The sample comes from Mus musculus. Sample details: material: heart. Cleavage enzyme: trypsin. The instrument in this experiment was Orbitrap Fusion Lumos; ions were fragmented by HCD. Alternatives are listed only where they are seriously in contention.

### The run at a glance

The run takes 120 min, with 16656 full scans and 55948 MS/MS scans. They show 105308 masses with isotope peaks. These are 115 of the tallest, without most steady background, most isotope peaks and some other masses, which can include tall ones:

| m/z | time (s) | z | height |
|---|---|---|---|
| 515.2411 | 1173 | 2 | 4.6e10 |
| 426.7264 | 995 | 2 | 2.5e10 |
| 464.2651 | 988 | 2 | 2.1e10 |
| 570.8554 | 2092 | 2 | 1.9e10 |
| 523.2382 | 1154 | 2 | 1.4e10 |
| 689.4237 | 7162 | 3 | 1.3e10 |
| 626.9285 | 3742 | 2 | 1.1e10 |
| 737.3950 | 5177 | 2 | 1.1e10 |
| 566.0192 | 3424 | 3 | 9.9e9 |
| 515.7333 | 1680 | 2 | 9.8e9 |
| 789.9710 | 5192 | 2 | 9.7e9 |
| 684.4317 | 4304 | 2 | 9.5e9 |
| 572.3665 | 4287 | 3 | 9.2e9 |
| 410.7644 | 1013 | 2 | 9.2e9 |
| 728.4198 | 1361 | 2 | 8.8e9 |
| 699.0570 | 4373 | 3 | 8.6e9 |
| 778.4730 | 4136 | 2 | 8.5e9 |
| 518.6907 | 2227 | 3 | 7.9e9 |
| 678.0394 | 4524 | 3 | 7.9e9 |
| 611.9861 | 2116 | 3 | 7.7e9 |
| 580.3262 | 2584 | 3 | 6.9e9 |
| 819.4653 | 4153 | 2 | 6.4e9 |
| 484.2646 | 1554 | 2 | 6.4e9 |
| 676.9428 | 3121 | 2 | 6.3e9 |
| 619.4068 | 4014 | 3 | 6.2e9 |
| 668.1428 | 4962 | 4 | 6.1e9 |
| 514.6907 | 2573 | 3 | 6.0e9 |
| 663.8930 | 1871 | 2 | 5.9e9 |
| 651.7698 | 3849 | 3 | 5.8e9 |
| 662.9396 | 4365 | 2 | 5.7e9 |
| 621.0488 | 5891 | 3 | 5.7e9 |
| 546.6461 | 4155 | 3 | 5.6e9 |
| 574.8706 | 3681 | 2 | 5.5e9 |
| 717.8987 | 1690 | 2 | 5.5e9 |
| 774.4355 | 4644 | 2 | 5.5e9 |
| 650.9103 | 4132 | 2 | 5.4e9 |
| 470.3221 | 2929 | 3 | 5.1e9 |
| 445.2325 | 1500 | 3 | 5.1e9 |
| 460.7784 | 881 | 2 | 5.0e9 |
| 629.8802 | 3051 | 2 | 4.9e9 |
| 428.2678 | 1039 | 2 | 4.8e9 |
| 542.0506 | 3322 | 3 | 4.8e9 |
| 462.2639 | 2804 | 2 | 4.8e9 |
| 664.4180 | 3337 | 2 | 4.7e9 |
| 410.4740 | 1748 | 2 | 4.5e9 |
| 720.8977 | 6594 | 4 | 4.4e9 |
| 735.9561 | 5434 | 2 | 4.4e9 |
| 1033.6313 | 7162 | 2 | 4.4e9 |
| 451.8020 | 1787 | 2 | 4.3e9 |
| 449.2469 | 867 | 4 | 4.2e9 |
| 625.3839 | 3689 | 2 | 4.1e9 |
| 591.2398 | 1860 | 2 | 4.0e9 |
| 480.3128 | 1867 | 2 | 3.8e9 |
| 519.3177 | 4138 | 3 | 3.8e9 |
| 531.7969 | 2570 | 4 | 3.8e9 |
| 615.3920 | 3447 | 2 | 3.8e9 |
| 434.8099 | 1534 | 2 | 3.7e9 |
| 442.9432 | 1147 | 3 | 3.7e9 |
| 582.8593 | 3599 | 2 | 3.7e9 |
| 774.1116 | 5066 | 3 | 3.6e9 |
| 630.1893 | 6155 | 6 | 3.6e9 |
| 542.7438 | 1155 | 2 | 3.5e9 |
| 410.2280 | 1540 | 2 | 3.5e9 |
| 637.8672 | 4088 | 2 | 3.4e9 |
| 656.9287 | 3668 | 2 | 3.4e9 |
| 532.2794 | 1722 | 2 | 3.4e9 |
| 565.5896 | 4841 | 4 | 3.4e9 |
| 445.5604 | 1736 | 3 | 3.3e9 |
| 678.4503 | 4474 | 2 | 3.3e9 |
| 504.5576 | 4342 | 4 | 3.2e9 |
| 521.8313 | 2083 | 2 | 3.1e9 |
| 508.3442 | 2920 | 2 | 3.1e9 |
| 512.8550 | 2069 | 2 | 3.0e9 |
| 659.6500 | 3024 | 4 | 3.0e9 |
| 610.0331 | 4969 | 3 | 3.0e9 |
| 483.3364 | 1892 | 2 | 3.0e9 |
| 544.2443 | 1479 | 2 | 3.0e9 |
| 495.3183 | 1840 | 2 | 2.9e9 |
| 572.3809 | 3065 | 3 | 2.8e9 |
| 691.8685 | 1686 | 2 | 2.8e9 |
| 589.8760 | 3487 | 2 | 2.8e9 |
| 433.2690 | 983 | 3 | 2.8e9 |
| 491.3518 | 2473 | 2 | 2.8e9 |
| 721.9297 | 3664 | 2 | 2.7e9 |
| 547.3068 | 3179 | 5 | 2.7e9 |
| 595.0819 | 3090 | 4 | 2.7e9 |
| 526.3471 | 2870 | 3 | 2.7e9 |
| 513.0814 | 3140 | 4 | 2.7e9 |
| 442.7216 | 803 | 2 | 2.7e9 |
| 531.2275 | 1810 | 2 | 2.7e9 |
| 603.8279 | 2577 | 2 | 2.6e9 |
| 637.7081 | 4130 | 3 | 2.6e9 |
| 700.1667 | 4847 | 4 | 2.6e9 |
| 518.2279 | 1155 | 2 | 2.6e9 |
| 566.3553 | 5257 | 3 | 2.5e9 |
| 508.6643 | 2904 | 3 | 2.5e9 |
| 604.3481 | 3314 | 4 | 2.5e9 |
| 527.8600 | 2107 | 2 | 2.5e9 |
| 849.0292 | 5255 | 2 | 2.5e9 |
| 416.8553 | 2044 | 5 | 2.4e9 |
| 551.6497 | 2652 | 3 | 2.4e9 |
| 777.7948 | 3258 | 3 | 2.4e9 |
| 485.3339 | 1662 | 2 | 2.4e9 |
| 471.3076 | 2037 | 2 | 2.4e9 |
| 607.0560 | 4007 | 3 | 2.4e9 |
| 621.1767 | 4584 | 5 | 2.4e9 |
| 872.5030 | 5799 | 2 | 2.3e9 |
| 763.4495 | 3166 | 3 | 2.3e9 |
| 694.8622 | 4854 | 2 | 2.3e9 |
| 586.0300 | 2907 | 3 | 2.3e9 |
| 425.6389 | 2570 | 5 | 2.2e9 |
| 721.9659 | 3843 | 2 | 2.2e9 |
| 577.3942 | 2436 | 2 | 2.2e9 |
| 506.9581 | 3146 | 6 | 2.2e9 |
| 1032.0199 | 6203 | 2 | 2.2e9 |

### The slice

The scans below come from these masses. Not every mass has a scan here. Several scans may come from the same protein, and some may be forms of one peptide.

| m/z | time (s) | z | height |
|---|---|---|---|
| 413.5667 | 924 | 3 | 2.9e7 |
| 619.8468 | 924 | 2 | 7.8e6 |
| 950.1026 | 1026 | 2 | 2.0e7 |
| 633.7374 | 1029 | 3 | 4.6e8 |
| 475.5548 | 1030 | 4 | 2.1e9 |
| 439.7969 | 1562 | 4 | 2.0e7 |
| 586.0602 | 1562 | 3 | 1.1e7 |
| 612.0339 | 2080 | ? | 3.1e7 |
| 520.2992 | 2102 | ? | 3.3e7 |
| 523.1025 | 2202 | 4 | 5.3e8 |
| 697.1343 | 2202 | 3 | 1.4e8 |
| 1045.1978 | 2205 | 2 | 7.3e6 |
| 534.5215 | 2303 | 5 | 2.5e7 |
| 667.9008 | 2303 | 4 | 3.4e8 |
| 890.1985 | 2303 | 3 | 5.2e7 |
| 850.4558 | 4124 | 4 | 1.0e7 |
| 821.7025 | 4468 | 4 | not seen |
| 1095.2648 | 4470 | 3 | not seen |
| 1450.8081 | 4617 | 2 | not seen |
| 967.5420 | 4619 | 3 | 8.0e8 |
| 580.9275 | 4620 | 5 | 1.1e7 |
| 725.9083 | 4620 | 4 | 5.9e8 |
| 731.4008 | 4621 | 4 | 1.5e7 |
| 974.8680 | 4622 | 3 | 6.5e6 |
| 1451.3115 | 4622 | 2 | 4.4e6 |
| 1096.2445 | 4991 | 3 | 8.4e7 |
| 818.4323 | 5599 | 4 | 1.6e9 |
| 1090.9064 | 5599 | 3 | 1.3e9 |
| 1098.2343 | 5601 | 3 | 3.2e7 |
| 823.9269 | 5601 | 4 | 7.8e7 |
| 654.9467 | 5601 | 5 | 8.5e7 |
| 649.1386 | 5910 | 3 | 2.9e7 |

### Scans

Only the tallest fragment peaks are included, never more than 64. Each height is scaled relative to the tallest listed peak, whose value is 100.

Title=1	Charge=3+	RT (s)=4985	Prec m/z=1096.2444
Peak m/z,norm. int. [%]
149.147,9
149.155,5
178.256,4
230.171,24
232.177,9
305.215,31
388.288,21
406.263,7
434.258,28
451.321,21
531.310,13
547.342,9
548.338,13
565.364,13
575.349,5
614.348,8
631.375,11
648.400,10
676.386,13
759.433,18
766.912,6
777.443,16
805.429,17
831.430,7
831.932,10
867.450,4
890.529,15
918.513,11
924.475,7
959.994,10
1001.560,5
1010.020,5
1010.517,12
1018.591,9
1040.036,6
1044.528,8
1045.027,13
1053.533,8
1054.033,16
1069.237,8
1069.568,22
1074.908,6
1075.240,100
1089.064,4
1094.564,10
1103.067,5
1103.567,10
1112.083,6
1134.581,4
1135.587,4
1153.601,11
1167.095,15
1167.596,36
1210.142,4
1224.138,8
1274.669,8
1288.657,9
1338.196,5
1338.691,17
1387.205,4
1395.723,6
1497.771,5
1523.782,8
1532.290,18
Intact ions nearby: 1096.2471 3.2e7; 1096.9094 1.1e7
Putative peptide: (tmtpro)-ELEEISERLEEAGGATSVQIEM(ox)NK(tmtpro)
Chance of being right: 99%
Fragment ions: 451.321 is y1 | 565.364 is y2 | 434.258 is b1 | 547.342 is b2 | 676.386 is b3 | 805.429 is b4 | 918.513 is b5 | 1134.581 is b7 | 766.912 is b10++ | 831.430 is b11++ | 1010.020 is b16++ | 1053.533 is b17++ | 1103.067 is b18++ | 1167.095 is b19++ | 548.338 is y2-NH3 | 648.400 is y3-CH4SO | 777.443 is y4-CH4SO | 890.529 is y5-CH4SO | 1018.591 is y6-CH4SO | 1044.528 is b17-H2O++ | 1045.027 is b17-NH3++ | 406.263 is a1 | 1074.908 is precursor-CH4SO+++ | 305.215 is tag ion | 831.932 is b11++ 13C | 1010.517 is b16++ 13C | 1054.033 is b17++ 13C | 1103.567 is b18++ 13C | 1135.587 is b7 13C | 1167.596 is b19++ 13C

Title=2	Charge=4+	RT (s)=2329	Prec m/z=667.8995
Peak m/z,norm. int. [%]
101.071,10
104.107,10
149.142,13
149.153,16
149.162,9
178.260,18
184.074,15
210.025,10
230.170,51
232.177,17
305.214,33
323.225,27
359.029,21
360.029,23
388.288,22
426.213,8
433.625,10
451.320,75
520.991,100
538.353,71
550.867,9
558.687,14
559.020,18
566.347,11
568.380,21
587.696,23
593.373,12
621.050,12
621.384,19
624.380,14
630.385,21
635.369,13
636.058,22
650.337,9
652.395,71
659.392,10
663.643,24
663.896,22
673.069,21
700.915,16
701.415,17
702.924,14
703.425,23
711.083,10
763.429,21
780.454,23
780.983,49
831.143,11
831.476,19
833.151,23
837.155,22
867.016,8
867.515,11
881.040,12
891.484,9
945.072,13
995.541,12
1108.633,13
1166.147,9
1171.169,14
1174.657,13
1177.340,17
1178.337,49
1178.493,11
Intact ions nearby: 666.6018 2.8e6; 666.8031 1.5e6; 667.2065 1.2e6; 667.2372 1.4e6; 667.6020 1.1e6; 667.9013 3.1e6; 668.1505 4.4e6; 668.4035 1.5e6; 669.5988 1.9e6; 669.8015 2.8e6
Putative peptide: (tmtpro)-K(tmtpro)K(tmtpro)EFDISQQNSK(tmtpro)
Chance of being right: 99%
Fragment ions: 451.320 is y1 | 538.353 is y2 | 652.395 is y3 | 780.454 is y4 | 995.541 is y6 | 1108.633 is y7 | 433.625 is b3+++ | 780.983 is b5++ | 520.991 is b5+++ | 558.687 is b6+++ | 881.040 is b7++ | 587.696 is b7+++ | 945.072 is b8++ | 630.385 is b8+++ | 673.069 is b9+++ | 711.083 is b10+++ | 635.369 is y3-NH3 | 763.429 is y4-NH3 | 891.484 is y5-NH3 | 663.643 is precursor-NH3++++ | 101.071 is Q immonium | 305.214 is tag ion | 559.020 is b6+++ 13C | 663.896 is precursor-NH3++++ 13C

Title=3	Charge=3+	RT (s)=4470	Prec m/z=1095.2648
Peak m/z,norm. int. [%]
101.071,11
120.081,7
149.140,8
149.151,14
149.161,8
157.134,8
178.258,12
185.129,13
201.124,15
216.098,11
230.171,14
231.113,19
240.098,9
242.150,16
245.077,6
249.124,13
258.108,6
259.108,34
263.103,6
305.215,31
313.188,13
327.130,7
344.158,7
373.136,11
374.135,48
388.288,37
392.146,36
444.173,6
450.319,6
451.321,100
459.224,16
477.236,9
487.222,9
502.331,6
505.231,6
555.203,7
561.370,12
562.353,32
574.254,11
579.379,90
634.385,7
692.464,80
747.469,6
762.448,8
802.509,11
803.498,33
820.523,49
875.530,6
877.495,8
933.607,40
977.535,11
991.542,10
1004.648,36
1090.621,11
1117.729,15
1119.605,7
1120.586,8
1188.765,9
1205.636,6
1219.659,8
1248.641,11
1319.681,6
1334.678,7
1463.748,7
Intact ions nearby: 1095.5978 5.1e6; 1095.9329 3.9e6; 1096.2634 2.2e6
Putative peptide: EFDISQQNSK(tmtpro)IEDEQALALQLQK(tmtpro)
Chance of being right: 90%
Fragment ions: 451.321 is y1 | 579.379 is y2 | 692.464 is y3 | 820.523 is y4 | 933.607 is y5 | 1004.648 is y6 | 1117.729 is y7 | 1188.765 is y8 | 392.146 is b3 | 505.231 is b4 | 561.370 is y2-H2O | 562.353 is y2-NH3 | 802.509 is y4-H2O | 803.498 is y4-NH3 | 259.108 is b2-H2O | 374.135 is b3-H2O | 487.222 is b4-H2O | 574.254 is b5-H2O | 1463.748 is b10-H2O | 249.124 is a2 | 477.236 is a4 | 157.134 is int. AL-CO | 185.129 is int. AL | 201.124 is int. IS | 216.098 is int. SQ | 240.098 is int. EQ-H2O | 242.150 is int. LQ | 245.077 is int. ED | 258.108 is int. EQ | 263.103 is int. FD | 313.188 is int. QAL | 344.158 is int. SQQ | 373.136 is int. DEQ | 444.173 is int. DEQA | 634.385 is int. NSK(tmtpro) | 747.469 is int. NSK(tmtpro)I | 762.448 is int. QNSK(tmtpro) | 101.071 is Q immonium | 120.081 is F immonium | 305.215 is tag ion

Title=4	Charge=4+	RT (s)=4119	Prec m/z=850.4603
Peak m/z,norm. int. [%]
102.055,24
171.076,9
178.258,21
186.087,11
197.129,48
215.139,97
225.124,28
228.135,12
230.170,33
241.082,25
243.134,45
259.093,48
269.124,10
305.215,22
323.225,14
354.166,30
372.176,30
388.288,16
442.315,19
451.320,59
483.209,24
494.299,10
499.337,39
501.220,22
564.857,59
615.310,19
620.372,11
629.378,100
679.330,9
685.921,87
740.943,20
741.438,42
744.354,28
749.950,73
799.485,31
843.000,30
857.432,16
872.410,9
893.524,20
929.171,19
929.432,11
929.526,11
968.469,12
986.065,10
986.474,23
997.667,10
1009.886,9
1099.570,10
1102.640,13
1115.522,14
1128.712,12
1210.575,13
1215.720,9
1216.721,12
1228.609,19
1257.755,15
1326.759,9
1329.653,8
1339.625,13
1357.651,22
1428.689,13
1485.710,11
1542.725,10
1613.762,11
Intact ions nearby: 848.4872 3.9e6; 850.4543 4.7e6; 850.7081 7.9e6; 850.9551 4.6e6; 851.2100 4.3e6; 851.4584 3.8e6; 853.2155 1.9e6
Putative peptide: ELEEISERLEEAGGATSVQIEMNK(tmtpro)K(tmtpro)
Chance of being right: 99%
Fragment ions: 451.320 is y1 | 442.315 is y2++ | 997.667 is y3 | 499.337 is y3++ | 1128.712 is y4 | 564.857 is y4++ | 1257.755 is y5 | 629.378 is y5++ | 685.921 is y6++ | 749.950 is y7++ | 799.485 is y8++ | 843.000 is y9++ | 893.524 is y10++ | 986.065 is y13++ | 929.171 is y20+++ | 1009.886 is y22+++ | 243.134 is b2 | 372.176 is b3 | 501.220 is b4 | 986.474 is b8 | 1099.570 is b9 | 1228.609 is b10 | 1357.651 is b11 | 679.330 is b11++ | 1428.689 is b12 | 1485.710 is b13 | 1542.725 is b14 | 1613.762 is b15 | 620.372 is y5-H2O++ | 740.943 is y7-H2O++ | 741.438 is y7-NH3++ | 225.124 is b2-H2O | 354.166 is b3-H2O | 483.209 is b4-H2O | 968.469 is b8-H2O | 102.055 is a1 | 215.139 is a2 | 1329.653 is a11 | 186.087 is int. AGG | 228.135 is int. VQ | 241.082 is int. EE-H2O | 259.093 is int. EE | 305.215 is tag ion

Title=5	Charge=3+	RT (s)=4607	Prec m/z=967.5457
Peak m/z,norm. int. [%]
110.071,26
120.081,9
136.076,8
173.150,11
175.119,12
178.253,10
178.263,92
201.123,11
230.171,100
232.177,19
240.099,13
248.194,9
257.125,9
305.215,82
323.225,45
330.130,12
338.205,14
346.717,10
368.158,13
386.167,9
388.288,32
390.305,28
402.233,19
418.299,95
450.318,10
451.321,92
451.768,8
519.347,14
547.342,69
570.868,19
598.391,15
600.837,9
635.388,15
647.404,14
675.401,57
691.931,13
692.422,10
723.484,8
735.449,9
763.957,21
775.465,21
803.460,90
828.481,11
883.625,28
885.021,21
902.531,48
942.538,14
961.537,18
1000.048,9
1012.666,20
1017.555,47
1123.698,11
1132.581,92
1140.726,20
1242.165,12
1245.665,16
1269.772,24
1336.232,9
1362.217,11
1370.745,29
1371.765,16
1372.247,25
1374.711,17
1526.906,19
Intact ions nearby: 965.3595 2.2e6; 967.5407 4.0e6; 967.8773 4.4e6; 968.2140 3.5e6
Putative peptide: (tmtpro)-LEQQVDDLEGSLEQEK(tmtpro)K(tmtpro)
Chance of being right: 99%
Fragment ions: 451.321 is y1 | 883.625 is y2 | 1012.666 is y3 | 1140.726 is y4 | 570.868 is y4++ | 1269.772 is y5 | 635.388 is y5++ | 691.931 is y6++ | 735.449 is y7++ | 1526.906 is y8 | 763.957 is y8++ | 828.481 is y9++ | 885.021 is y10++ | 942.538 is y11++ | 1000.048 is y12++ | 1242.165 is y16++ | 418.299 is b1 | 547.342 is b2 | 675.401 is b3 | 803.460 is b4 | 902.531 is b5 | 1017.555 is b6 | 1132.581 is b7 | 1245.665 is b8 | 1374.711 is b9 | 1123.698 is y4-NH3 | 390.305 is a1 | 519.347 is a2 | 647.404 is a3 | 775.465 is a4 | 961.537 is precursor-H2O+++ | 201.123 is int. SL | 257.125 is int. QQ | 330.130 is int. VDD | 368.158 is int. EQQ-H2O | 386.167 is int. EQQ | 305.215 is tag ion

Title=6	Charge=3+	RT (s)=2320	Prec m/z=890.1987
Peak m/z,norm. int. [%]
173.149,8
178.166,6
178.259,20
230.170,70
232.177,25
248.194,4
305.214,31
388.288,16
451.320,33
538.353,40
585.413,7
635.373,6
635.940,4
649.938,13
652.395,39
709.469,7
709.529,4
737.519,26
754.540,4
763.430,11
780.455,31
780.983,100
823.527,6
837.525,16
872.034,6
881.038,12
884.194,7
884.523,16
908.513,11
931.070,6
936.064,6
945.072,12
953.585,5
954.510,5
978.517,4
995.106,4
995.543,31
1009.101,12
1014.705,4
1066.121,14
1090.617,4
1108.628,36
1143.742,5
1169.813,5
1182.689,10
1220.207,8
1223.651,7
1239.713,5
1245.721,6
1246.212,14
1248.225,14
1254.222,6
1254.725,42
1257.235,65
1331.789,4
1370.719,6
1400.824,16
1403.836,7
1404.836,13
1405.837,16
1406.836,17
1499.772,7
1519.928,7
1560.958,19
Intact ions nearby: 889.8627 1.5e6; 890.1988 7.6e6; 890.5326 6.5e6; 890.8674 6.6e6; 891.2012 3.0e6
The same neutral mass as scan 2, at another charge and at about the same time. The peaks in common include scan 2's b7++, b8++, y1, y2, y3, y4, y6 and y7.
Putative peptide: (tmtpro)-K(tmtpro)K(tmtpro)EFDISQQNSK(tmtpro)
Chance of being right: 99%
Fragment ions: 451.320 is y1 | 538.353 is y2 | 652.395 is y3 | 780.455 is y4 | 908.513 is y5 | 995.543 is y6 | 1108.628 is y7 | 1223.651 is y8 | 1370.719 is y9 | 1499.772 is y10 | 737.519 is b1 | 1169.813 is b2 | 585.413 is b2++ | 649.938 is b3++ | 1560.958 is b5 | 780.983 is b5++ | 837.525 is b6++ | 881.038 is b7++ | 945.072 is b8++ | 1009.101 is b9++ | 1066.121 is b10++ | 635.373 is y3-NH3 | 763.430 is y4-NH3 | 978.517 is y6-NH3 | 1090.617 is y7-H2O | 872.034 is b7-H2O++ | 936.064 is b8-H2O++ | 709.529 is a1 | 884.194 is precursor-H2O+++ | 884.523 is precursor-NH3+++ | 305.214 is tag ion

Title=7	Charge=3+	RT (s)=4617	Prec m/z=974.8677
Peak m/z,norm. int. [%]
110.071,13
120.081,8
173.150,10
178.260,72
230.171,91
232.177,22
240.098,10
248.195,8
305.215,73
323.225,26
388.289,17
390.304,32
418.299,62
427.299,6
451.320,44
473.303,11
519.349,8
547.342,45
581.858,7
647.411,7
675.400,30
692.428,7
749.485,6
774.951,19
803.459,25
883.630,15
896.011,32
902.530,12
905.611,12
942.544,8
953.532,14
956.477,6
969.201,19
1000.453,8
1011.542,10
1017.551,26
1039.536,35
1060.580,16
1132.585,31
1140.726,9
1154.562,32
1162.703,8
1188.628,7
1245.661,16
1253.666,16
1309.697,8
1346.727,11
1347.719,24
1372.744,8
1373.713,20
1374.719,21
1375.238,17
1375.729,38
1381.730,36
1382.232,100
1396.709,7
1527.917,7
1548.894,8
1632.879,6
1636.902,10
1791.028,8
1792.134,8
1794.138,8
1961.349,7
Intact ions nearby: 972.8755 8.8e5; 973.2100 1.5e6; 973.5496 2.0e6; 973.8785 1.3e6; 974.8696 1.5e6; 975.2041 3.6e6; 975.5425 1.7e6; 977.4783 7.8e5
Against scan 5, the neutral mass is about 21.97 Da heavier. Shared peaks include scan 5's b4, b5, b6, b7, b8, b9, y1 and y2. Moved by the same mass, divided by the ion's charge: scan 5's y4 to 1162.703, y4++ to 581.858, y8 to 1548.894, y8++ to 774.951, y10++ to 896.011.
Putative peptide: (tmtpro)-LEQQVDDLEGSLEQEK(tmtpro)K(tmtpro) + a sodium ion in place of a proton (+21.982 Da) (site open)
Chance of being right: 90%
Fragment ions: 451.320 is y1 | 883.630 is y2 | 1162.703 is y4 | 581.858 is y4++ | 1548.894 is y8 | 774.951 is y8++ | 1791.028 is y10 | 896.011 is y10++ | 953.532 is y11++ | 1060.580 is y13++ | 1188.628 is y15++ | 418.299 is b1 | 547.342 is b2 | 675.400 is b3 | 803.459 is b4 | 902.530 is b5 | 1017.551 is b6 | 1132.585 is b7 | 1245.661 is b8 | 1374.719 is b9 | 390.304 is a1 | 519.349 is a2 | 647.411 is a3 | 969.201 is precursor-NH3+++ | 305.215 is tag ion

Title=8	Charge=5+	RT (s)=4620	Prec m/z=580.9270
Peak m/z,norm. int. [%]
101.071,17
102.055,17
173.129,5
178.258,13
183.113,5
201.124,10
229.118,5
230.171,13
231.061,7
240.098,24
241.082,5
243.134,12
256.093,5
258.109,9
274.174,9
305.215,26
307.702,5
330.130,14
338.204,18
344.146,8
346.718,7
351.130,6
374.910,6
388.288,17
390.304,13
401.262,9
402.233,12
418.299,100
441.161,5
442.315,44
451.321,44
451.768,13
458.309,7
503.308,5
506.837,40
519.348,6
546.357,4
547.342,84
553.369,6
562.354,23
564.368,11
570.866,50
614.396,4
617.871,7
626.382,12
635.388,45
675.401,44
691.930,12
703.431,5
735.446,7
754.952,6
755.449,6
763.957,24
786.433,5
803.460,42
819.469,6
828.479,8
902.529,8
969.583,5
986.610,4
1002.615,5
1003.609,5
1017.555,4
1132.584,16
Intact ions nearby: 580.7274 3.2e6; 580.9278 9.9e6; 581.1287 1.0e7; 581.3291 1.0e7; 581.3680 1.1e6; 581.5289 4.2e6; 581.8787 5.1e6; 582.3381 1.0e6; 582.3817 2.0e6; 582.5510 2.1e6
Same neutral mass as scan 5, in a different charge state and at about the same time. Recurring here: scan 5's b7, y1, y4++, y5++, y6++, y7++, y8++ and y9++.
Putative peptide: (tmtpro)-LEQQVDDLEGSLEQEK(tmtpro)K(tmtpro)
Chance of being right: 99%
Fragment ions: 451.321 is y1 | 442.315 is y2++ | 506.837 is y3++ | 570.866 is y4++ | 635.388 is y5++ | 691.930 is y6++ | 735.446 is y7++ | 763.957 is y8++ | 828.479 is y9++ | 418.299 is b1 | 547.342 is b2 | 675.401 is b3 | 803.460 is b4 | 902.529 is b5 | 1017.555 is b6 | 1132.584 is b7 | 562.354 is y4-NH3++ | 626.382 is y5-H2O++ | 754.952 is y8-H2O++ | 755.449 is y8-NH3++ | 819.469 is y9-H2O++ | 786.433 is b4-NH3 | 390.304 is a1 | 519.348 is a2 | 173.129 is int. SL-CO | 183.113 is int. SL-H2O | 201.124 is int. SL | 229.118 is int. DL | 231.061 is int. DD | 240.098 is int. EQ-H2O | 243.134 is int. LE | 258.109 is int. EQ | 330.130 is int. VDD | 344.146 is int. DDL | 101.071 is Q immonium | 102.055 is E immonium | 305.215 is tag ion

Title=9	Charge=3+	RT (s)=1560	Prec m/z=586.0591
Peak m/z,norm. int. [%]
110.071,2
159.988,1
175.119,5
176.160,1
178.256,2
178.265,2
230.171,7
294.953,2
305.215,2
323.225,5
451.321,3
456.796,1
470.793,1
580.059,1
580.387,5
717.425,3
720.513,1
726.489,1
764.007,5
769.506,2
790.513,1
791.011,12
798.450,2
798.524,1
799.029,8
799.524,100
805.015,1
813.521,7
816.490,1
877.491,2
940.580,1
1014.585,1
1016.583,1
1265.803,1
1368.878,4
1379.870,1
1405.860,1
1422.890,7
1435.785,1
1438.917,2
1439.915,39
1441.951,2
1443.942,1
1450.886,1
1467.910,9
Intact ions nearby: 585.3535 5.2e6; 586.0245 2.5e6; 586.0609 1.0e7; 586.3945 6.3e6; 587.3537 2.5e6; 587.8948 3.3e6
Putative peptide: (tmtpro)-AK(tmtpro)VEK(tmtpro)LR
Chance of being right: 90%
Fragment ions: 175.119 is y1 | 720.513 is y3 | 580.059 is precursor-H2O+++ | 580.387 is precursor-NH3+++ | 305.215 is tag ion

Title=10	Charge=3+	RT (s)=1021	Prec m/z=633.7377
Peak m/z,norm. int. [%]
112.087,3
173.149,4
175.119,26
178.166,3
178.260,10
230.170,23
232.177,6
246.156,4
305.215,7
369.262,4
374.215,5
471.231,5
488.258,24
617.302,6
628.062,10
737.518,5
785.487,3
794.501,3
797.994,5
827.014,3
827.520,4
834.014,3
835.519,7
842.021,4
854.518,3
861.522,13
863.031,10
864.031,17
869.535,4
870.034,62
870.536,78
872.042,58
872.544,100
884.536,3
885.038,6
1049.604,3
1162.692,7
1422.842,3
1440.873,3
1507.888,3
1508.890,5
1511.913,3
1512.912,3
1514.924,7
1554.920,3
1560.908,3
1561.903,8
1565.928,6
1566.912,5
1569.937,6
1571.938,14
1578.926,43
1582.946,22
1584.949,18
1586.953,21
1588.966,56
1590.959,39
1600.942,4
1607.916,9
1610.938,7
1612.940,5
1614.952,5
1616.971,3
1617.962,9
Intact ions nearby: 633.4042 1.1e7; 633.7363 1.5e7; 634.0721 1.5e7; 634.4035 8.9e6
Putative peptide: (tmtpro)-K(tmtpro)LK(tmtpro)ENQAR
Chance of being right: 90%
Fragment ions: 175.119 is y1 | 246.156 is y2 | 374.215 is y3 | 488.258 is y4 | 617.302 is y5 | 1049.604 is y6 | 1162.692 is y7 | 737.518 is b1 | 369.262 is b1++ | 827.520 is b6++ | 471.231 is y4-NH3 | 628.062 is precursor-NH3+++ | 112.087 is R-NH3 immonium | 305.215 is tag ion

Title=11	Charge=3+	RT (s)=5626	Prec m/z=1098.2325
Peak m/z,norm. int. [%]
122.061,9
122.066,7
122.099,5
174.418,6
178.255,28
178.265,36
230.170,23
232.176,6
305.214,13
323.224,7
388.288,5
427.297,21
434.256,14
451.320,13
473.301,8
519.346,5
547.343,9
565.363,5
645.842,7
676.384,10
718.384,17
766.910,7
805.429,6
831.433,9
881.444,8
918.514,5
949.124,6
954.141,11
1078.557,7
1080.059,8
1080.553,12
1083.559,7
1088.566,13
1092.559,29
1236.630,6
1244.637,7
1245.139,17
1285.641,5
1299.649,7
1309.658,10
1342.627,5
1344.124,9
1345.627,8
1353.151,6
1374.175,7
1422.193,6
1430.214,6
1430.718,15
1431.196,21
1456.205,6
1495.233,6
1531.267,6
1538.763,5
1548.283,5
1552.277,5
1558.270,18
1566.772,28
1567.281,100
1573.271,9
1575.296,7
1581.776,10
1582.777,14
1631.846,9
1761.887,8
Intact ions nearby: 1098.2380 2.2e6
Against scan 1, the neutral mass is about 5.96 Da heavier. Recurring here: that scan's b2, b3, b4, b5, b10++, b11++, y1 and y2.
Putative peptide: (tmtpro)-ELEEISERLEEAGGATSVQIEMNK(tmtpro) with a sodium ion in place of a proton (+21.982 Da) (unlocalised)
Chance of being right: 90%
Fragment ions: 451.320 is y1 | 565.363 is y2 | 1088.566 is y6 | 1631.846 is y13 | 1080.059 is y17++ | 1244.637 is y20++ | 1430.214 is y23++ | 434.256 is b1 | 547.343 is b2 | 676.384 is b3 | 805.429 is b4 | 918.514 is b5 | 645.842 is b8++ | 766.910 is b10++ | 831.433 is b11++ | 519.346 is a2 | 1092.559 is precursor-NH3+++ | 305.214 is tag ion | 1080.553 is y17++ 13C | 1245.139 is y20++ 13C | 1430.718 is y23++ 13C

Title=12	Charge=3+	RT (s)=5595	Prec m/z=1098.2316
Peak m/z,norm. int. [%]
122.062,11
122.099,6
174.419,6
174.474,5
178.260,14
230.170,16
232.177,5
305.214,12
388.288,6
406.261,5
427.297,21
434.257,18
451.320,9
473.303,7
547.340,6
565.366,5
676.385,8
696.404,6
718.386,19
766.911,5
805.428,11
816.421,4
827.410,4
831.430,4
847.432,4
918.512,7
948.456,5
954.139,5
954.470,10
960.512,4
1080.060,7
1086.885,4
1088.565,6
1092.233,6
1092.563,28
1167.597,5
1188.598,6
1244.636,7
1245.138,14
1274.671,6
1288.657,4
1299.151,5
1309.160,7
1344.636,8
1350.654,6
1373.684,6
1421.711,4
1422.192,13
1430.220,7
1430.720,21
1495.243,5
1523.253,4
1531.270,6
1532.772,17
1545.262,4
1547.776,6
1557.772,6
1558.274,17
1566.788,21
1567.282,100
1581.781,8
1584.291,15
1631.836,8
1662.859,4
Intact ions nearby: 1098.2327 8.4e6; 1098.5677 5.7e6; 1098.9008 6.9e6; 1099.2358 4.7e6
The same precursor as scan 11. Shared peaks include that scan's b11++, y1, y2, y6, y13, y17++, y20++ and y23++.
Putative peptide: (tmtpro)-ELEEISERLEEAGGATSVQIEMNK(tmtpro) plus a sodium ion in place of a proton (+21.982 Da), site not determined
Chance of being right: 90%
Fragment ions: 451.320 is y1 | 565.366 is y2 | 696.404 is y3 | 847.432 is y4 | 960.512 is y5 | 1088.565 is y6 | 1274.671 is y8 | 1631.836 is y13 | 816.421 is y13++ | 1080.060 is y17++ | 1244.636 is y20++ | 1309.160 is y21++ | 1373.684 is y22++ | 1430.220 is y23++ | 434.257 is b1 | 547.340 is b2 | 676.385 is b3 | 805.428 is b4 | 918.512 is b5 | 766.911 is b10++ | 831.430 is b11++ | 1299.151 is b21++ | 406.261 is a1 | 1092.233 is precursor-H2O+++ | 1092.563 is precursor-NH3+++ | 305.214 is tag ion | 1245.138 is y20++ 13C | 1430.720 is y23++ 13C

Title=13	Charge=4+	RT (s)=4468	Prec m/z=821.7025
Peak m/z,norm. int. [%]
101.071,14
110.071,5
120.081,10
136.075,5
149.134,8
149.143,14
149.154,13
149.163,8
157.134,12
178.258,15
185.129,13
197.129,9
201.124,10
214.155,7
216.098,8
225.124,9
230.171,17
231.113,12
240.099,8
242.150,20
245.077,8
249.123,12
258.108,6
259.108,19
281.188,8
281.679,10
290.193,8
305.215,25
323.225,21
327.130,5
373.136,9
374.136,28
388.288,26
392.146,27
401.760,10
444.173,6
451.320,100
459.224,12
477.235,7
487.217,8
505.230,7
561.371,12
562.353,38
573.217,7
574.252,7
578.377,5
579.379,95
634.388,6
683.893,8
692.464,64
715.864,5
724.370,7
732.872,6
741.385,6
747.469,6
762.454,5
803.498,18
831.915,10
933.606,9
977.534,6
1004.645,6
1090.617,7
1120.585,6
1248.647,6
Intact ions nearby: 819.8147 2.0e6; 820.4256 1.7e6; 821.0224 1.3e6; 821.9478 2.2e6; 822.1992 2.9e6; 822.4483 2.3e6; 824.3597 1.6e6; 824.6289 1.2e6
Same neutral mass as scan 3, at another charge and at about the same time. The peaks in common include that scan's b3, b4, y1, y2, y3, y5 and y6.
Putative peptide: EFDISQQNSK(tmtpro)IEDEQALALQLQK(tmtpro)
Chance of being right: 90%
Fragment ions: 451.320 is y1 | 579.379 is y2 | 290.193 is y2++ | 692.464 is y3 | 933.606 is y5 | 1004.645 is y6 | 392.146 is b3 | 505.230 is b4 | 741.385 is b10++ | 561.371 is y2-H2O | 562.353 is y2-NH3 | 281.679 is y2-NH3++ | 803.498 is y4-NH3 | 259.108 is b2-H2O | 374.136 is b3-H2O | 487.217 is b4-H2O | 574.252 is b5-H2O | 732.872 is b10-NH3++ | 249.123 is a2 | 477.235 is a4 | 157.134 is int. AL-CO | 185.129 is int. AL | 201.124 is int. IS | 214.155 is int. LQ-CO | 216.098 is int. SQ | 240.099 is int. EQ-H2O | 242.150 is int. LQ | 245.077 is int. ED | 258.108 is int. EQ | 373.136 is int. DEQ | 444.173 is int. DEQA | 634.388 is int. NSK(tmtpro) | 747.469 is int. NSK(tmtpro)I | 101.071 is Q immonium | 120.081 is F immonium | 305.215 is tag ion

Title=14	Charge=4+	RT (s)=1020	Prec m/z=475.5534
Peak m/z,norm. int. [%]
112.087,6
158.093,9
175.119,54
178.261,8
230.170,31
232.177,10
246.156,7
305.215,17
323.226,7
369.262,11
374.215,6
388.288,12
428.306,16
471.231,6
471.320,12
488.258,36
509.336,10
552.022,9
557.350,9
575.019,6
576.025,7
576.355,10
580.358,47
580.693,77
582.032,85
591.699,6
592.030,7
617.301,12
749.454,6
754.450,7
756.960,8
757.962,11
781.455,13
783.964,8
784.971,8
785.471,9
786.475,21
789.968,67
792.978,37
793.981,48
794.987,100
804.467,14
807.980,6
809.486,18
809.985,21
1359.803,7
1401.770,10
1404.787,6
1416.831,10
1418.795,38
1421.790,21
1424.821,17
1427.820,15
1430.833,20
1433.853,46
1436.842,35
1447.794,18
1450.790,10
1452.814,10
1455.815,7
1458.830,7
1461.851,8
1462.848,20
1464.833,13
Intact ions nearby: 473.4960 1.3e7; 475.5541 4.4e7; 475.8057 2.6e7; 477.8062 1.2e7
Same neutral mass as scan 10, at another charge and at about the same time. Shared peaks include scan 10's b1++, y1, y2, y3, y4 and y5.
Putative peptide: (tmtpro)-K(tmtpro)LK(tmtpro)ENQAR
Chance of being right: 99%
Fragment ions: 175.119 is y1 | 246.156 is y2 | 374.215 is y3 | 488.258 is y4 | 617.301 is y5 | 369.262 is b1++ | 428.306 is b3+++ | 471.320 is b4+++ | 509.336 is b5+++ | 552.022 is b6+++ | 158.093 is y1-NH3 | 471.231 is y4-NH3 | 112.087 is R-NH3 immonium | 305.215 is tag ion

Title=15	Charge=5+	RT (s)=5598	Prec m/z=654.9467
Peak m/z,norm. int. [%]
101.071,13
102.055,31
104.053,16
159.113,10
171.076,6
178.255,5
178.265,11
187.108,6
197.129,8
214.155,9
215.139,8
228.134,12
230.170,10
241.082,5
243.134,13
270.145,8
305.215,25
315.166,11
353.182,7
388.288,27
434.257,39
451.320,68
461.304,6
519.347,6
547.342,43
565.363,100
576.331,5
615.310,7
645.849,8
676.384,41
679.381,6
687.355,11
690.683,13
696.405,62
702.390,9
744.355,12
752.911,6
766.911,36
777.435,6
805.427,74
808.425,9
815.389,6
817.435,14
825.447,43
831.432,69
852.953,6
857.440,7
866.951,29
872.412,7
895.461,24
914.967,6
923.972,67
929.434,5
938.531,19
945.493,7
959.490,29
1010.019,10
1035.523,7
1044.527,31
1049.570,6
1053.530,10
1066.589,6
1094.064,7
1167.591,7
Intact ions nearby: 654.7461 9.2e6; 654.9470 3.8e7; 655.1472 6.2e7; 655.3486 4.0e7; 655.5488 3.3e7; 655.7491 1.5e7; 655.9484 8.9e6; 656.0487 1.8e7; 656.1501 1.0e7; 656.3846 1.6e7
Against scan 1, this peptide measures about 16.01 Da lighter. The peaks in common include scan 1's b3, b4, b10++, b11++, b16++, b17++, y1 and y2.
Putative peptide: (tmtpro)-ELEEISERLEEAGGATSVQIEMNK(tmtpro)
Chance of being right: 99%
Fragment ions: 451.320 is y1 | 565.363 is y2 | 696.405 is y3 | 825.447 is y4 | 938.531 is y5 | 1066.589 is y6 | 434.257 is b1 | 547.342 is b2 | 676.384 is b3 | 805.427 is b4 | 645.849 is b8++ | 702.390 is b9++ | 766.911 is b10++ | 831.432 is b11++ | 866.951 is b12++ | 895.461 is b13++ | 923.972 is b14++ | 959.490 is b15++ | 1010.019 is b16++ | 1053.530 is b17++ | 679.381 is y3-NH3 | 808.425 is y4-NH3 | 1049.570 is y6-NH3 | 914.967 is b14-H2O++ | 1044.527 is b17-H2O++ | 1094.064 is b18-H2O++ | 519.347 is a2 | 777.435 is a4 | 159.113 is int. SV-CO | 187.108 is int. SV | 215.139 is int. LE-CO | 228.134 is int. VQ | 243.134 is int. LE | 315.166 is int. SVQ | 101.071 is Q immonium | 102.055 is E immonium | 104.053 is M immonium | 305.215 is tag ion

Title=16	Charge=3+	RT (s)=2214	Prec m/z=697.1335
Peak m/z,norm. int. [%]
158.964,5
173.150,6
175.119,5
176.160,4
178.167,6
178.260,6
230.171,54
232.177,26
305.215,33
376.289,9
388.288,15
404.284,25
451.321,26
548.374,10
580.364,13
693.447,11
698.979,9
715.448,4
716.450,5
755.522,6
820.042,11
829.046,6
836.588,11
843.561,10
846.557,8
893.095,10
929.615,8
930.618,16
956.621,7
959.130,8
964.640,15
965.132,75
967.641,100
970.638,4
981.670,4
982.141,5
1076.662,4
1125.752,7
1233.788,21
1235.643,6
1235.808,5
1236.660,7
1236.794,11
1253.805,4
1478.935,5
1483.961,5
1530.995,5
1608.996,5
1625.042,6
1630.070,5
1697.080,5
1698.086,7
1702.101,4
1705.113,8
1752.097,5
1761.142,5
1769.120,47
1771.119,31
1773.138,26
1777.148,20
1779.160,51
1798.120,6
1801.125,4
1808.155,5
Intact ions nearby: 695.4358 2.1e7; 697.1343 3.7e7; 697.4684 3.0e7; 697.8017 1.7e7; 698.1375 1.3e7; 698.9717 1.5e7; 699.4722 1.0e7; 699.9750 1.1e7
Putative peptide: (tmtpro)-VK(tmtpro)QK(tmtpro)LEK(tmtpro)
Chance of being right: 99%
Fragment ions: 451.321 is y1 | 580.364 is y2 | 693.447 is y3 | 1125.752 is y4 | 1253.805 is y5 | 843.561 is y6++ | 404.284 is b1 | 836.588 is b2 | 964.640 is b3 | 698.979 is b4++ | 755.522 is b5++ | 820.042 is b6++ | 1235.808 is y5-H2O | 1236.794 is y5-NH3 | 376.289 is a1 | 305.215 is tag ion

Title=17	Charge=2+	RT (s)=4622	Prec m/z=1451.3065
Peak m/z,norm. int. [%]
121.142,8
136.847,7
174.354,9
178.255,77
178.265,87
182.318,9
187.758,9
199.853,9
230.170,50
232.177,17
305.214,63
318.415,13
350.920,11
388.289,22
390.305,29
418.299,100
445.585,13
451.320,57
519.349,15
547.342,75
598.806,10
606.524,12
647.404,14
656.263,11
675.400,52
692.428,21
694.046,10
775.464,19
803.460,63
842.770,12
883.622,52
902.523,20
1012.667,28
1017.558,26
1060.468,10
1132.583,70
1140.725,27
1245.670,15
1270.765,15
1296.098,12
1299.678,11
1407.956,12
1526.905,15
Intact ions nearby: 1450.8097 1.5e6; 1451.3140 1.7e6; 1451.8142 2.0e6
Putative peptide: (tmtpro)-LEQQVDDLEGSLEQEK(tmtpro)K(tmtpro) as its M+1 isotope
Chance of being right: 99%
Fragment ions: 451.320 is y1 | 883.622 is y2 | 1012.667 is y3 | 1140.725 is y4 | 1526.905 is y8 | 418.299 is b1 | 547.342 is b2 | 675.400 is b3 | 803.460 is b4 | 902.523 is b5 | 1017.558 is b6 | 1132.583 is b7 | 1245.670 is b8 | 390.305 is a1 | 519.349 is a2 | 647.404 is a3 | 775.464 is a4 | 305.214 is tag ion

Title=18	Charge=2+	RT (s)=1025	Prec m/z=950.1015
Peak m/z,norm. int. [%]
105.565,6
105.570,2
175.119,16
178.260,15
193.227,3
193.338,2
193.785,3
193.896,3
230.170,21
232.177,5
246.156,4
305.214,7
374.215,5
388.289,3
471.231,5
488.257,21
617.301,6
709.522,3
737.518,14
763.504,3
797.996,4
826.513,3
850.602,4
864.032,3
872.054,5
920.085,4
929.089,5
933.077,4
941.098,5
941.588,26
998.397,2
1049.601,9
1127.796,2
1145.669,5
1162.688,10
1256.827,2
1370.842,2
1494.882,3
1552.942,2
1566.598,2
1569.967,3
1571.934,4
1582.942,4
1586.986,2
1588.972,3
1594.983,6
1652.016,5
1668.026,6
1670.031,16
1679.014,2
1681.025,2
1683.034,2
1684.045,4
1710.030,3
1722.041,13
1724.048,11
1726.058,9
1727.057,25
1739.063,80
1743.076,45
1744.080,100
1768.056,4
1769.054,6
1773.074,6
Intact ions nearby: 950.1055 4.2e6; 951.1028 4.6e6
Same neutral mass as scan 10, at another charge and at about the same time. Recurring here: that scan's b1, y1, y2, y3, y4, y5, y6 and y7.
Putative peptide: (tmtpro)-K(tmtpro)LK(tmtpro)ENQAR
Chance of being right: 99%
Fragment ions: 175.119 is y1 | 246.156 is y2 | 374.215 is y3 | 488.257 is y4 | 617.301 is y5 | 1049.601 is y6 | 1162.688 is y7 | 737.518 is b1 | 850.602 is b2 | 763.504 is b5++ | 471.231 is y4-NH3 | 1145.669 is y7-NH3 | 709.522 is a1 | 941.098 is precursor-H2O++ | 941.588 is precursor-NH3++ | 305.214 is tag ion

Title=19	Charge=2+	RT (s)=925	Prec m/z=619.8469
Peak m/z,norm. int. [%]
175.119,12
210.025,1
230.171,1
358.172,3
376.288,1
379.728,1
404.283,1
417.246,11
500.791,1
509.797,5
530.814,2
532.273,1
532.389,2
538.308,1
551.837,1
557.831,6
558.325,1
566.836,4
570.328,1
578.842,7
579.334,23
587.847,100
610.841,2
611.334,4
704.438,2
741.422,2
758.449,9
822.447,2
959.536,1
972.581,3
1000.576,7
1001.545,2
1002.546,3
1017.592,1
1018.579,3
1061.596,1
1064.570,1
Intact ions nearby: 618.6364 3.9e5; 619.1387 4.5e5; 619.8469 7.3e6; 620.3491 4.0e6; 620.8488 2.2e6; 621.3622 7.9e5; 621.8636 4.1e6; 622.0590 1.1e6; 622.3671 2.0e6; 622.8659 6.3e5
Putative peptide: (tmtpro)-VRM(ox)DLER
Chance of being right: 98%
Fragment ions: 175.119 is y1 | 417.246 is y3 | 532.273 is y4 | 404.283 is b1 | 822.447 is b4 | 1064.570 is b6 | 758.449 is b4-CH4SO | 1000.576 is b6-CH4SO | 376.288 is a1 | 532.389 is a2 | 587.847 is precursor-CH4SO++ | 610.841 is precursor-H2O++ | 611.334 is precursor-NH3++

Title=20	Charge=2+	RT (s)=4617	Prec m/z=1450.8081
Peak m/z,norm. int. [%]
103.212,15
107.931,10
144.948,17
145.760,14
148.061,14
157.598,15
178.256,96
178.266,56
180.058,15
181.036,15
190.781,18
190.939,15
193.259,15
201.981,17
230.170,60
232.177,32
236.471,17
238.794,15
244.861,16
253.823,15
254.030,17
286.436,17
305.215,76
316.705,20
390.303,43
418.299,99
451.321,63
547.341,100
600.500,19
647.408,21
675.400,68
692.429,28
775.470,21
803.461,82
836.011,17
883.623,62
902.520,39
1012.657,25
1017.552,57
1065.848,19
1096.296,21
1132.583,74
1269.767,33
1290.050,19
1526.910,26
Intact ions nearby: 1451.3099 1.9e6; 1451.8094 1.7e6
Same neutral mass as scan 8, at another charge and at about the same time. The peaks in common include scan 8's b1, b2, b3, b4, b5, b6, b7 and y1.
Putative peptide: (tmtpro)-LEQQVDDLEGSLEQEK(tmtpro)K(tmtpro)
Chance of being right: 99%
Fragment ions: 451.321 is y1 | 883.623 is y2 | 1012.657 is y3 | 1269.767 is y5 | 1526.910 is y8 | 418.299 is b1 | 547.341 is b2 | 675.400 is b3 | 803.461 is b4 | 902.520 is b5 | 1017.552 is b6 | 1132.583 is b7 | 390.303 is a1 | 647.408 is a3 | 305.215 is tag ion

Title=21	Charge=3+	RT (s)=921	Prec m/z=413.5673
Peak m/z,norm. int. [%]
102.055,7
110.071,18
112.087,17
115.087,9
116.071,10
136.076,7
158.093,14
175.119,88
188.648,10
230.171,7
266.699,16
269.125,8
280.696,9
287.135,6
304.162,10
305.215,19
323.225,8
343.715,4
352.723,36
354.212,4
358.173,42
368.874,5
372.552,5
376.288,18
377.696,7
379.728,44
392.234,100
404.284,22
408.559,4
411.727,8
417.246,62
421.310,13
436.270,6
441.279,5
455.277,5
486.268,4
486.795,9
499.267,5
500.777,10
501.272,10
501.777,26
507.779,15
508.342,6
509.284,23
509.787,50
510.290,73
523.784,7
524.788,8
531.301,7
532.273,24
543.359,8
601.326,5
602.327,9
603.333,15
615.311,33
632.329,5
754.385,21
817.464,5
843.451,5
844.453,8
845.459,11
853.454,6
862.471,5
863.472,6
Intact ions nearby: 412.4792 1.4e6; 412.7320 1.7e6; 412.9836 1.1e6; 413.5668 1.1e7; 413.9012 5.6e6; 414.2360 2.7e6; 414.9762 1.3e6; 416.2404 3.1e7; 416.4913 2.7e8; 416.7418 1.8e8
The same neutral mass as scan 19, at another charge and at about the same time. Recurring here: that scan's b1, y1, y3 and y4.
Putative peptide: (tmtpro)-VRM(ox)DLER
Chance of being right: 99%
Fragment ions: 175.119 is y1 | 304.162 is y2 | 417.246 is y3 | 532.273 is y4 | 404.284 is b1 | 280.696 is b2++ | 354.212 is b3++ | 411.727 is b4++ | 158.093 is y1-NH3 | 287.135 is y2-NH3 | 615.311 is y5-CH4SO | 543.359 is b2-NH3 | 523.784 is b6-H2O++ | 376.288 is a1 | 392.234 is precursor-CH4SO+++ | 102.055 is E immonium | 112.087 is R-NH3 immonium | 305.215 is tag ion

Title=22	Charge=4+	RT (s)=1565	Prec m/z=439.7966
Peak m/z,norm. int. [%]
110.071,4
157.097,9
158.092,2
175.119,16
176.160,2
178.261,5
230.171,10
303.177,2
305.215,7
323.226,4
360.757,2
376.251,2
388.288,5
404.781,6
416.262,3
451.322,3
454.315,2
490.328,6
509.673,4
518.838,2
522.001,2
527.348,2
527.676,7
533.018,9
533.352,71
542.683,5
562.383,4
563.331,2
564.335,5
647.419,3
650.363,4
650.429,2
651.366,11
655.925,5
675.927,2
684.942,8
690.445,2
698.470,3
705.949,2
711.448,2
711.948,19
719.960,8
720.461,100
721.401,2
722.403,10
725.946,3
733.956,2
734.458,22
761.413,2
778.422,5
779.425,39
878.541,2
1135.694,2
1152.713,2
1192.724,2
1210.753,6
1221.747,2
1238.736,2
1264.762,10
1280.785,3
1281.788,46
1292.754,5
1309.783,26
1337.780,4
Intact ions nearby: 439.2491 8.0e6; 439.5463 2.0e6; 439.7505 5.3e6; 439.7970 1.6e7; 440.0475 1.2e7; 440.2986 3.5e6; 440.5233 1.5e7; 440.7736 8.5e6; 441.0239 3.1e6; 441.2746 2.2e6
Putative peptide: (tmtpro)-AK(tmtpro)VEK(tmtpro)LR
Chance of being right: 90%
Fragment ions: 175.119 is y1 | 360.757 is y3++ | 376.251 is b1 | 404.781 is b2++ | 454.315 is b3++ | 518.838 is b4++ | 490.328 is b5+++ | 158.092 is y1-NH3 | 305.215 is tag ion

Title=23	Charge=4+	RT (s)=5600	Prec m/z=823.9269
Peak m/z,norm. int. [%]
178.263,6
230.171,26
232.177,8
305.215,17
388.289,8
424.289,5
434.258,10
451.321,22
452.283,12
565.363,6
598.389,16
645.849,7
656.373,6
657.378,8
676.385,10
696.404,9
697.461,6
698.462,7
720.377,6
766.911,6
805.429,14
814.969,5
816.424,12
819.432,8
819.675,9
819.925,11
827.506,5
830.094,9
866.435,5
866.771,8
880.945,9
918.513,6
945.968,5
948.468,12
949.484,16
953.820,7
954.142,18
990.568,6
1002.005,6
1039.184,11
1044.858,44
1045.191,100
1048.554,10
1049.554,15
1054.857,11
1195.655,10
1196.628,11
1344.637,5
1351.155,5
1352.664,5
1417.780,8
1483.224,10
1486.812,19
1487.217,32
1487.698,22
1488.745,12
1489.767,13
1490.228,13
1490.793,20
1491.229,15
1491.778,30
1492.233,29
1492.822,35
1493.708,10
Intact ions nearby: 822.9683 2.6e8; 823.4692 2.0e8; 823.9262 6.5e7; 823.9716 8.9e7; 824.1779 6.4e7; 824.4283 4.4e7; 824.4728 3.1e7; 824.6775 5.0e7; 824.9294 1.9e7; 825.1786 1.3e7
Putative peptide: (tmtpro)-ELEEISERLEEAGGATSVQIEMNK(tmtpro) with a sodium ion in place of a proton (+21.982 Da) (unlocalised)
Chance of being right: 40%
Fragment ions: 451.321 is y1 | 565.363 is y2 | 696.404 is y3 | 816.424 is y13++ | 880.945 is y14++ | 1002.005 is y16++ | 720.377 is y17+++ | 830.094 is y20+++ | 953.820 is y23+++ | 434.258 is b1 | 676.385 is b3 | 805.429 is b4 | 918.513 is b5 | 645.849 is b8++ | 766.911 is b10++ | 819.432 is precursor-H2O++++ | 819.675 is precursor-NH3++++ | 305.215 is tag ion | 819.925 is precursor-NH3++++ 13C

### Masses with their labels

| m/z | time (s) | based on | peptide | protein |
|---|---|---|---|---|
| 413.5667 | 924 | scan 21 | (tmtpro)-VRM(ox)DLER | Myh6 (or a close relative) |
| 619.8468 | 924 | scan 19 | (tmtpro)-VRM(ox)DLER | Myh6 (or a close relative) |
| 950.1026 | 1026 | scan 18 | (tmtpro)-K(tmtpro)LK(tmtpro)ENQAR | Myh6 |
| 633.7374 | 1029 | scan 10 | (tmtpro)-K(tmtpro)LK(tmtpro)ENQAR | Myh6 |
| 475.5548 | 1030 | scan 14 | (tmtpro)-K(tmtpro)LK(tmtpro)ENQAR | Myh6 |
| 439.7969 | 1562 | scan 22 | (tmtpro)-AK(tmtpro)VEK(tmtpro)LR | Myh6 (or a close relative) |
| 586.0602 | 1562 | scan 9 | (tmtpro)-AK(tmtpro)VEK(tmtpro)LR | Myh6 (or a close relative) |
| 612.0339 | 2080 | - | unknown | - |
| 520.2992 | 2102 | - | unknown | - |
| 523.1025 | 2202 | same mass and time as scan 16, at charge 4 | (tmtpro)-VK(tmtpro)QK(tmtpro)LEK(tmtpro) | Myh6 (or a close relative) |
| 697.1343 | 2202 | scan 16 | (tmtpro)-VK(tmtpro)QK(tmtpro)LEK(tmtpro) | Myh6 (or a close relative) |
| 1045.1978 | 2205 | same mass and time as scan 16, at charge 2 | (tmtpro)-VK(tmtpro)QK(tmtpro)LEK(tmtpro) | Myh6 (or a close relative) |
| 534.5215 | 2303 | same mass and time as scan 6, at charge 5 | (tmtpro)-K(tmtpro)K(tmtpro)EFDISQQNSK(tmtpro) | Myh6 |
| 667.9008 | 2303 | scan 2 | (tmtpro)-K(tmtpro)K(tmtpro)EFDISQQNSK(tmtpro) | Myh6 |
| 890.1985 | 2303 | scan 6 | (tmtpro)-K(tmtpro)K(tmtpro)EFDISQQNSK(tmtpro) | Myh6 |
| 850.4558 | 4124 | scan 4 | ELEEISERLEEAGGATSVQIEMNK(tmtpro)K(tmtpro) | Myh6 (or a close relative) |
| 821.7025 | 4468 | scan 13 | EFDISQQNSK(tmtpro)IEDEQALALQLQK(tmtpro) | Myh6 |
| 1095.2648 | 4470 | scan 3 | EFDISQQNSK(tmtpro)IEDEQALALQLQK(tmtpro) | Myh6 |
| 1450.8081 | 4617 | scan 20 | (tmtpro)-LEQQVDDLEGSLEQEK(tmtpro)K(tmtpro) | Myh6 (or a close relative) |
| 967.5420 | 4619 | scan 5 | (tmtpro)-LEQQVDDLEGSLEQEK(tmtpro)K(tmtpro) | Myh6 (or a close relative) |
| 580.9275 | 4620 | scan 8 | (tmtpro)-LEQQVDDLEGSLEQEK(tmtpro)K(tmtpro) | Myh6 (or a close relative) |
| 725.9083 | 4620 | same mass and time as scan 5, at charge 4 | (tmtpro)-LEQQVDDLEGSLEQEK(tmtpro)K(tmtpro) | Myh6 (or a close relative) |
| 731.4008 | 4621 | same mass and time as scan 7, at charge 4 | (tmtpro)-LEQQVDDLEGSLEQEK(tmtpro)K(tmtpro) + a sodium ion in place of a proton (+21.982 Da) (site open) | Myh6 (or a close relative) |
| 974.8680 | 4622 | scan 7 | (tmtpro)-LEQQVDDLEGSLEQEK(tmtpro)K(tmtpro) + a sodium ion in place of a proton (+21.982 Da) (site open) | Myh6 (or a close relative) |
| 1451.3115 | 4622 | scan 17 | (tmtpro)-LEQQVDDLEGSLEQEK(tmtpro)K(tmtpro) as its M+1 isotope | Myh6 (or a close relative) |
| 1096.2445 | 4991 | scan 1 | (tmtpro)-ELEEISERLEEAGGATSVQIEM(ox)NK(tmtpro) | Myh6 (or a close relative) |
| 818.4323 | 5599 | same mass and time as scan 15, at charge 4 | (tmtpro)-ELEEISERLEEAGGATSVQIEMNK(tmtpro) | Myh6 (or a close relative) |
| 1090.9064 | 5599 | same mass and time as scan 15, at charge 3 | (tmtpro)-ELEEISERLEEAGGATSVQIEMNK(tmtpro) | Myh6 (or a close relative) |
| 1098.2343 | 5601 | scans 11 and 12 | (tmtpro)-ELEEISERLEEAGGATSVQIEMNK(tmtpro) plus a sodium ion in place of a proton (+21.982 Da), site not determined | Myh6 (or a close relative) |
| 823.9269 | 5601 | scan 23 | (tmtpro)-ELEEISERLEEAGGATSVQIEMNK(tmtpro) with a sodium ion in place of a proton (+21.982 Da); the site is not settled (only a guess) | Myh6 (or a close relative), if the peptide is right |
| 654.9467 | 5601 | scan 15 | (tmtpro)-ELEEISERLEEAGGATSVQIEMNK(tmtpro) | Myh6 (or a close relative) |
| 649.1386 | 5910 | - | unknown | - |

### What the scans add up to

- Scans 1, 2, 3, 4, 5, 6, 7, 8, 9, 10, 11, 12, 13, 14, 15, 16, 17, 18, 19, 20, 21 and 22: 9 peptides of Myosin-6 (Myh6, Q02566). These scans cover residues 1029-1052, 1084-1116, 1132-1138, 1144-1168 and 1215-1221 of its 1938 residues. 6 of the peptides could also come from a close relative. Scan 23 may belong here too.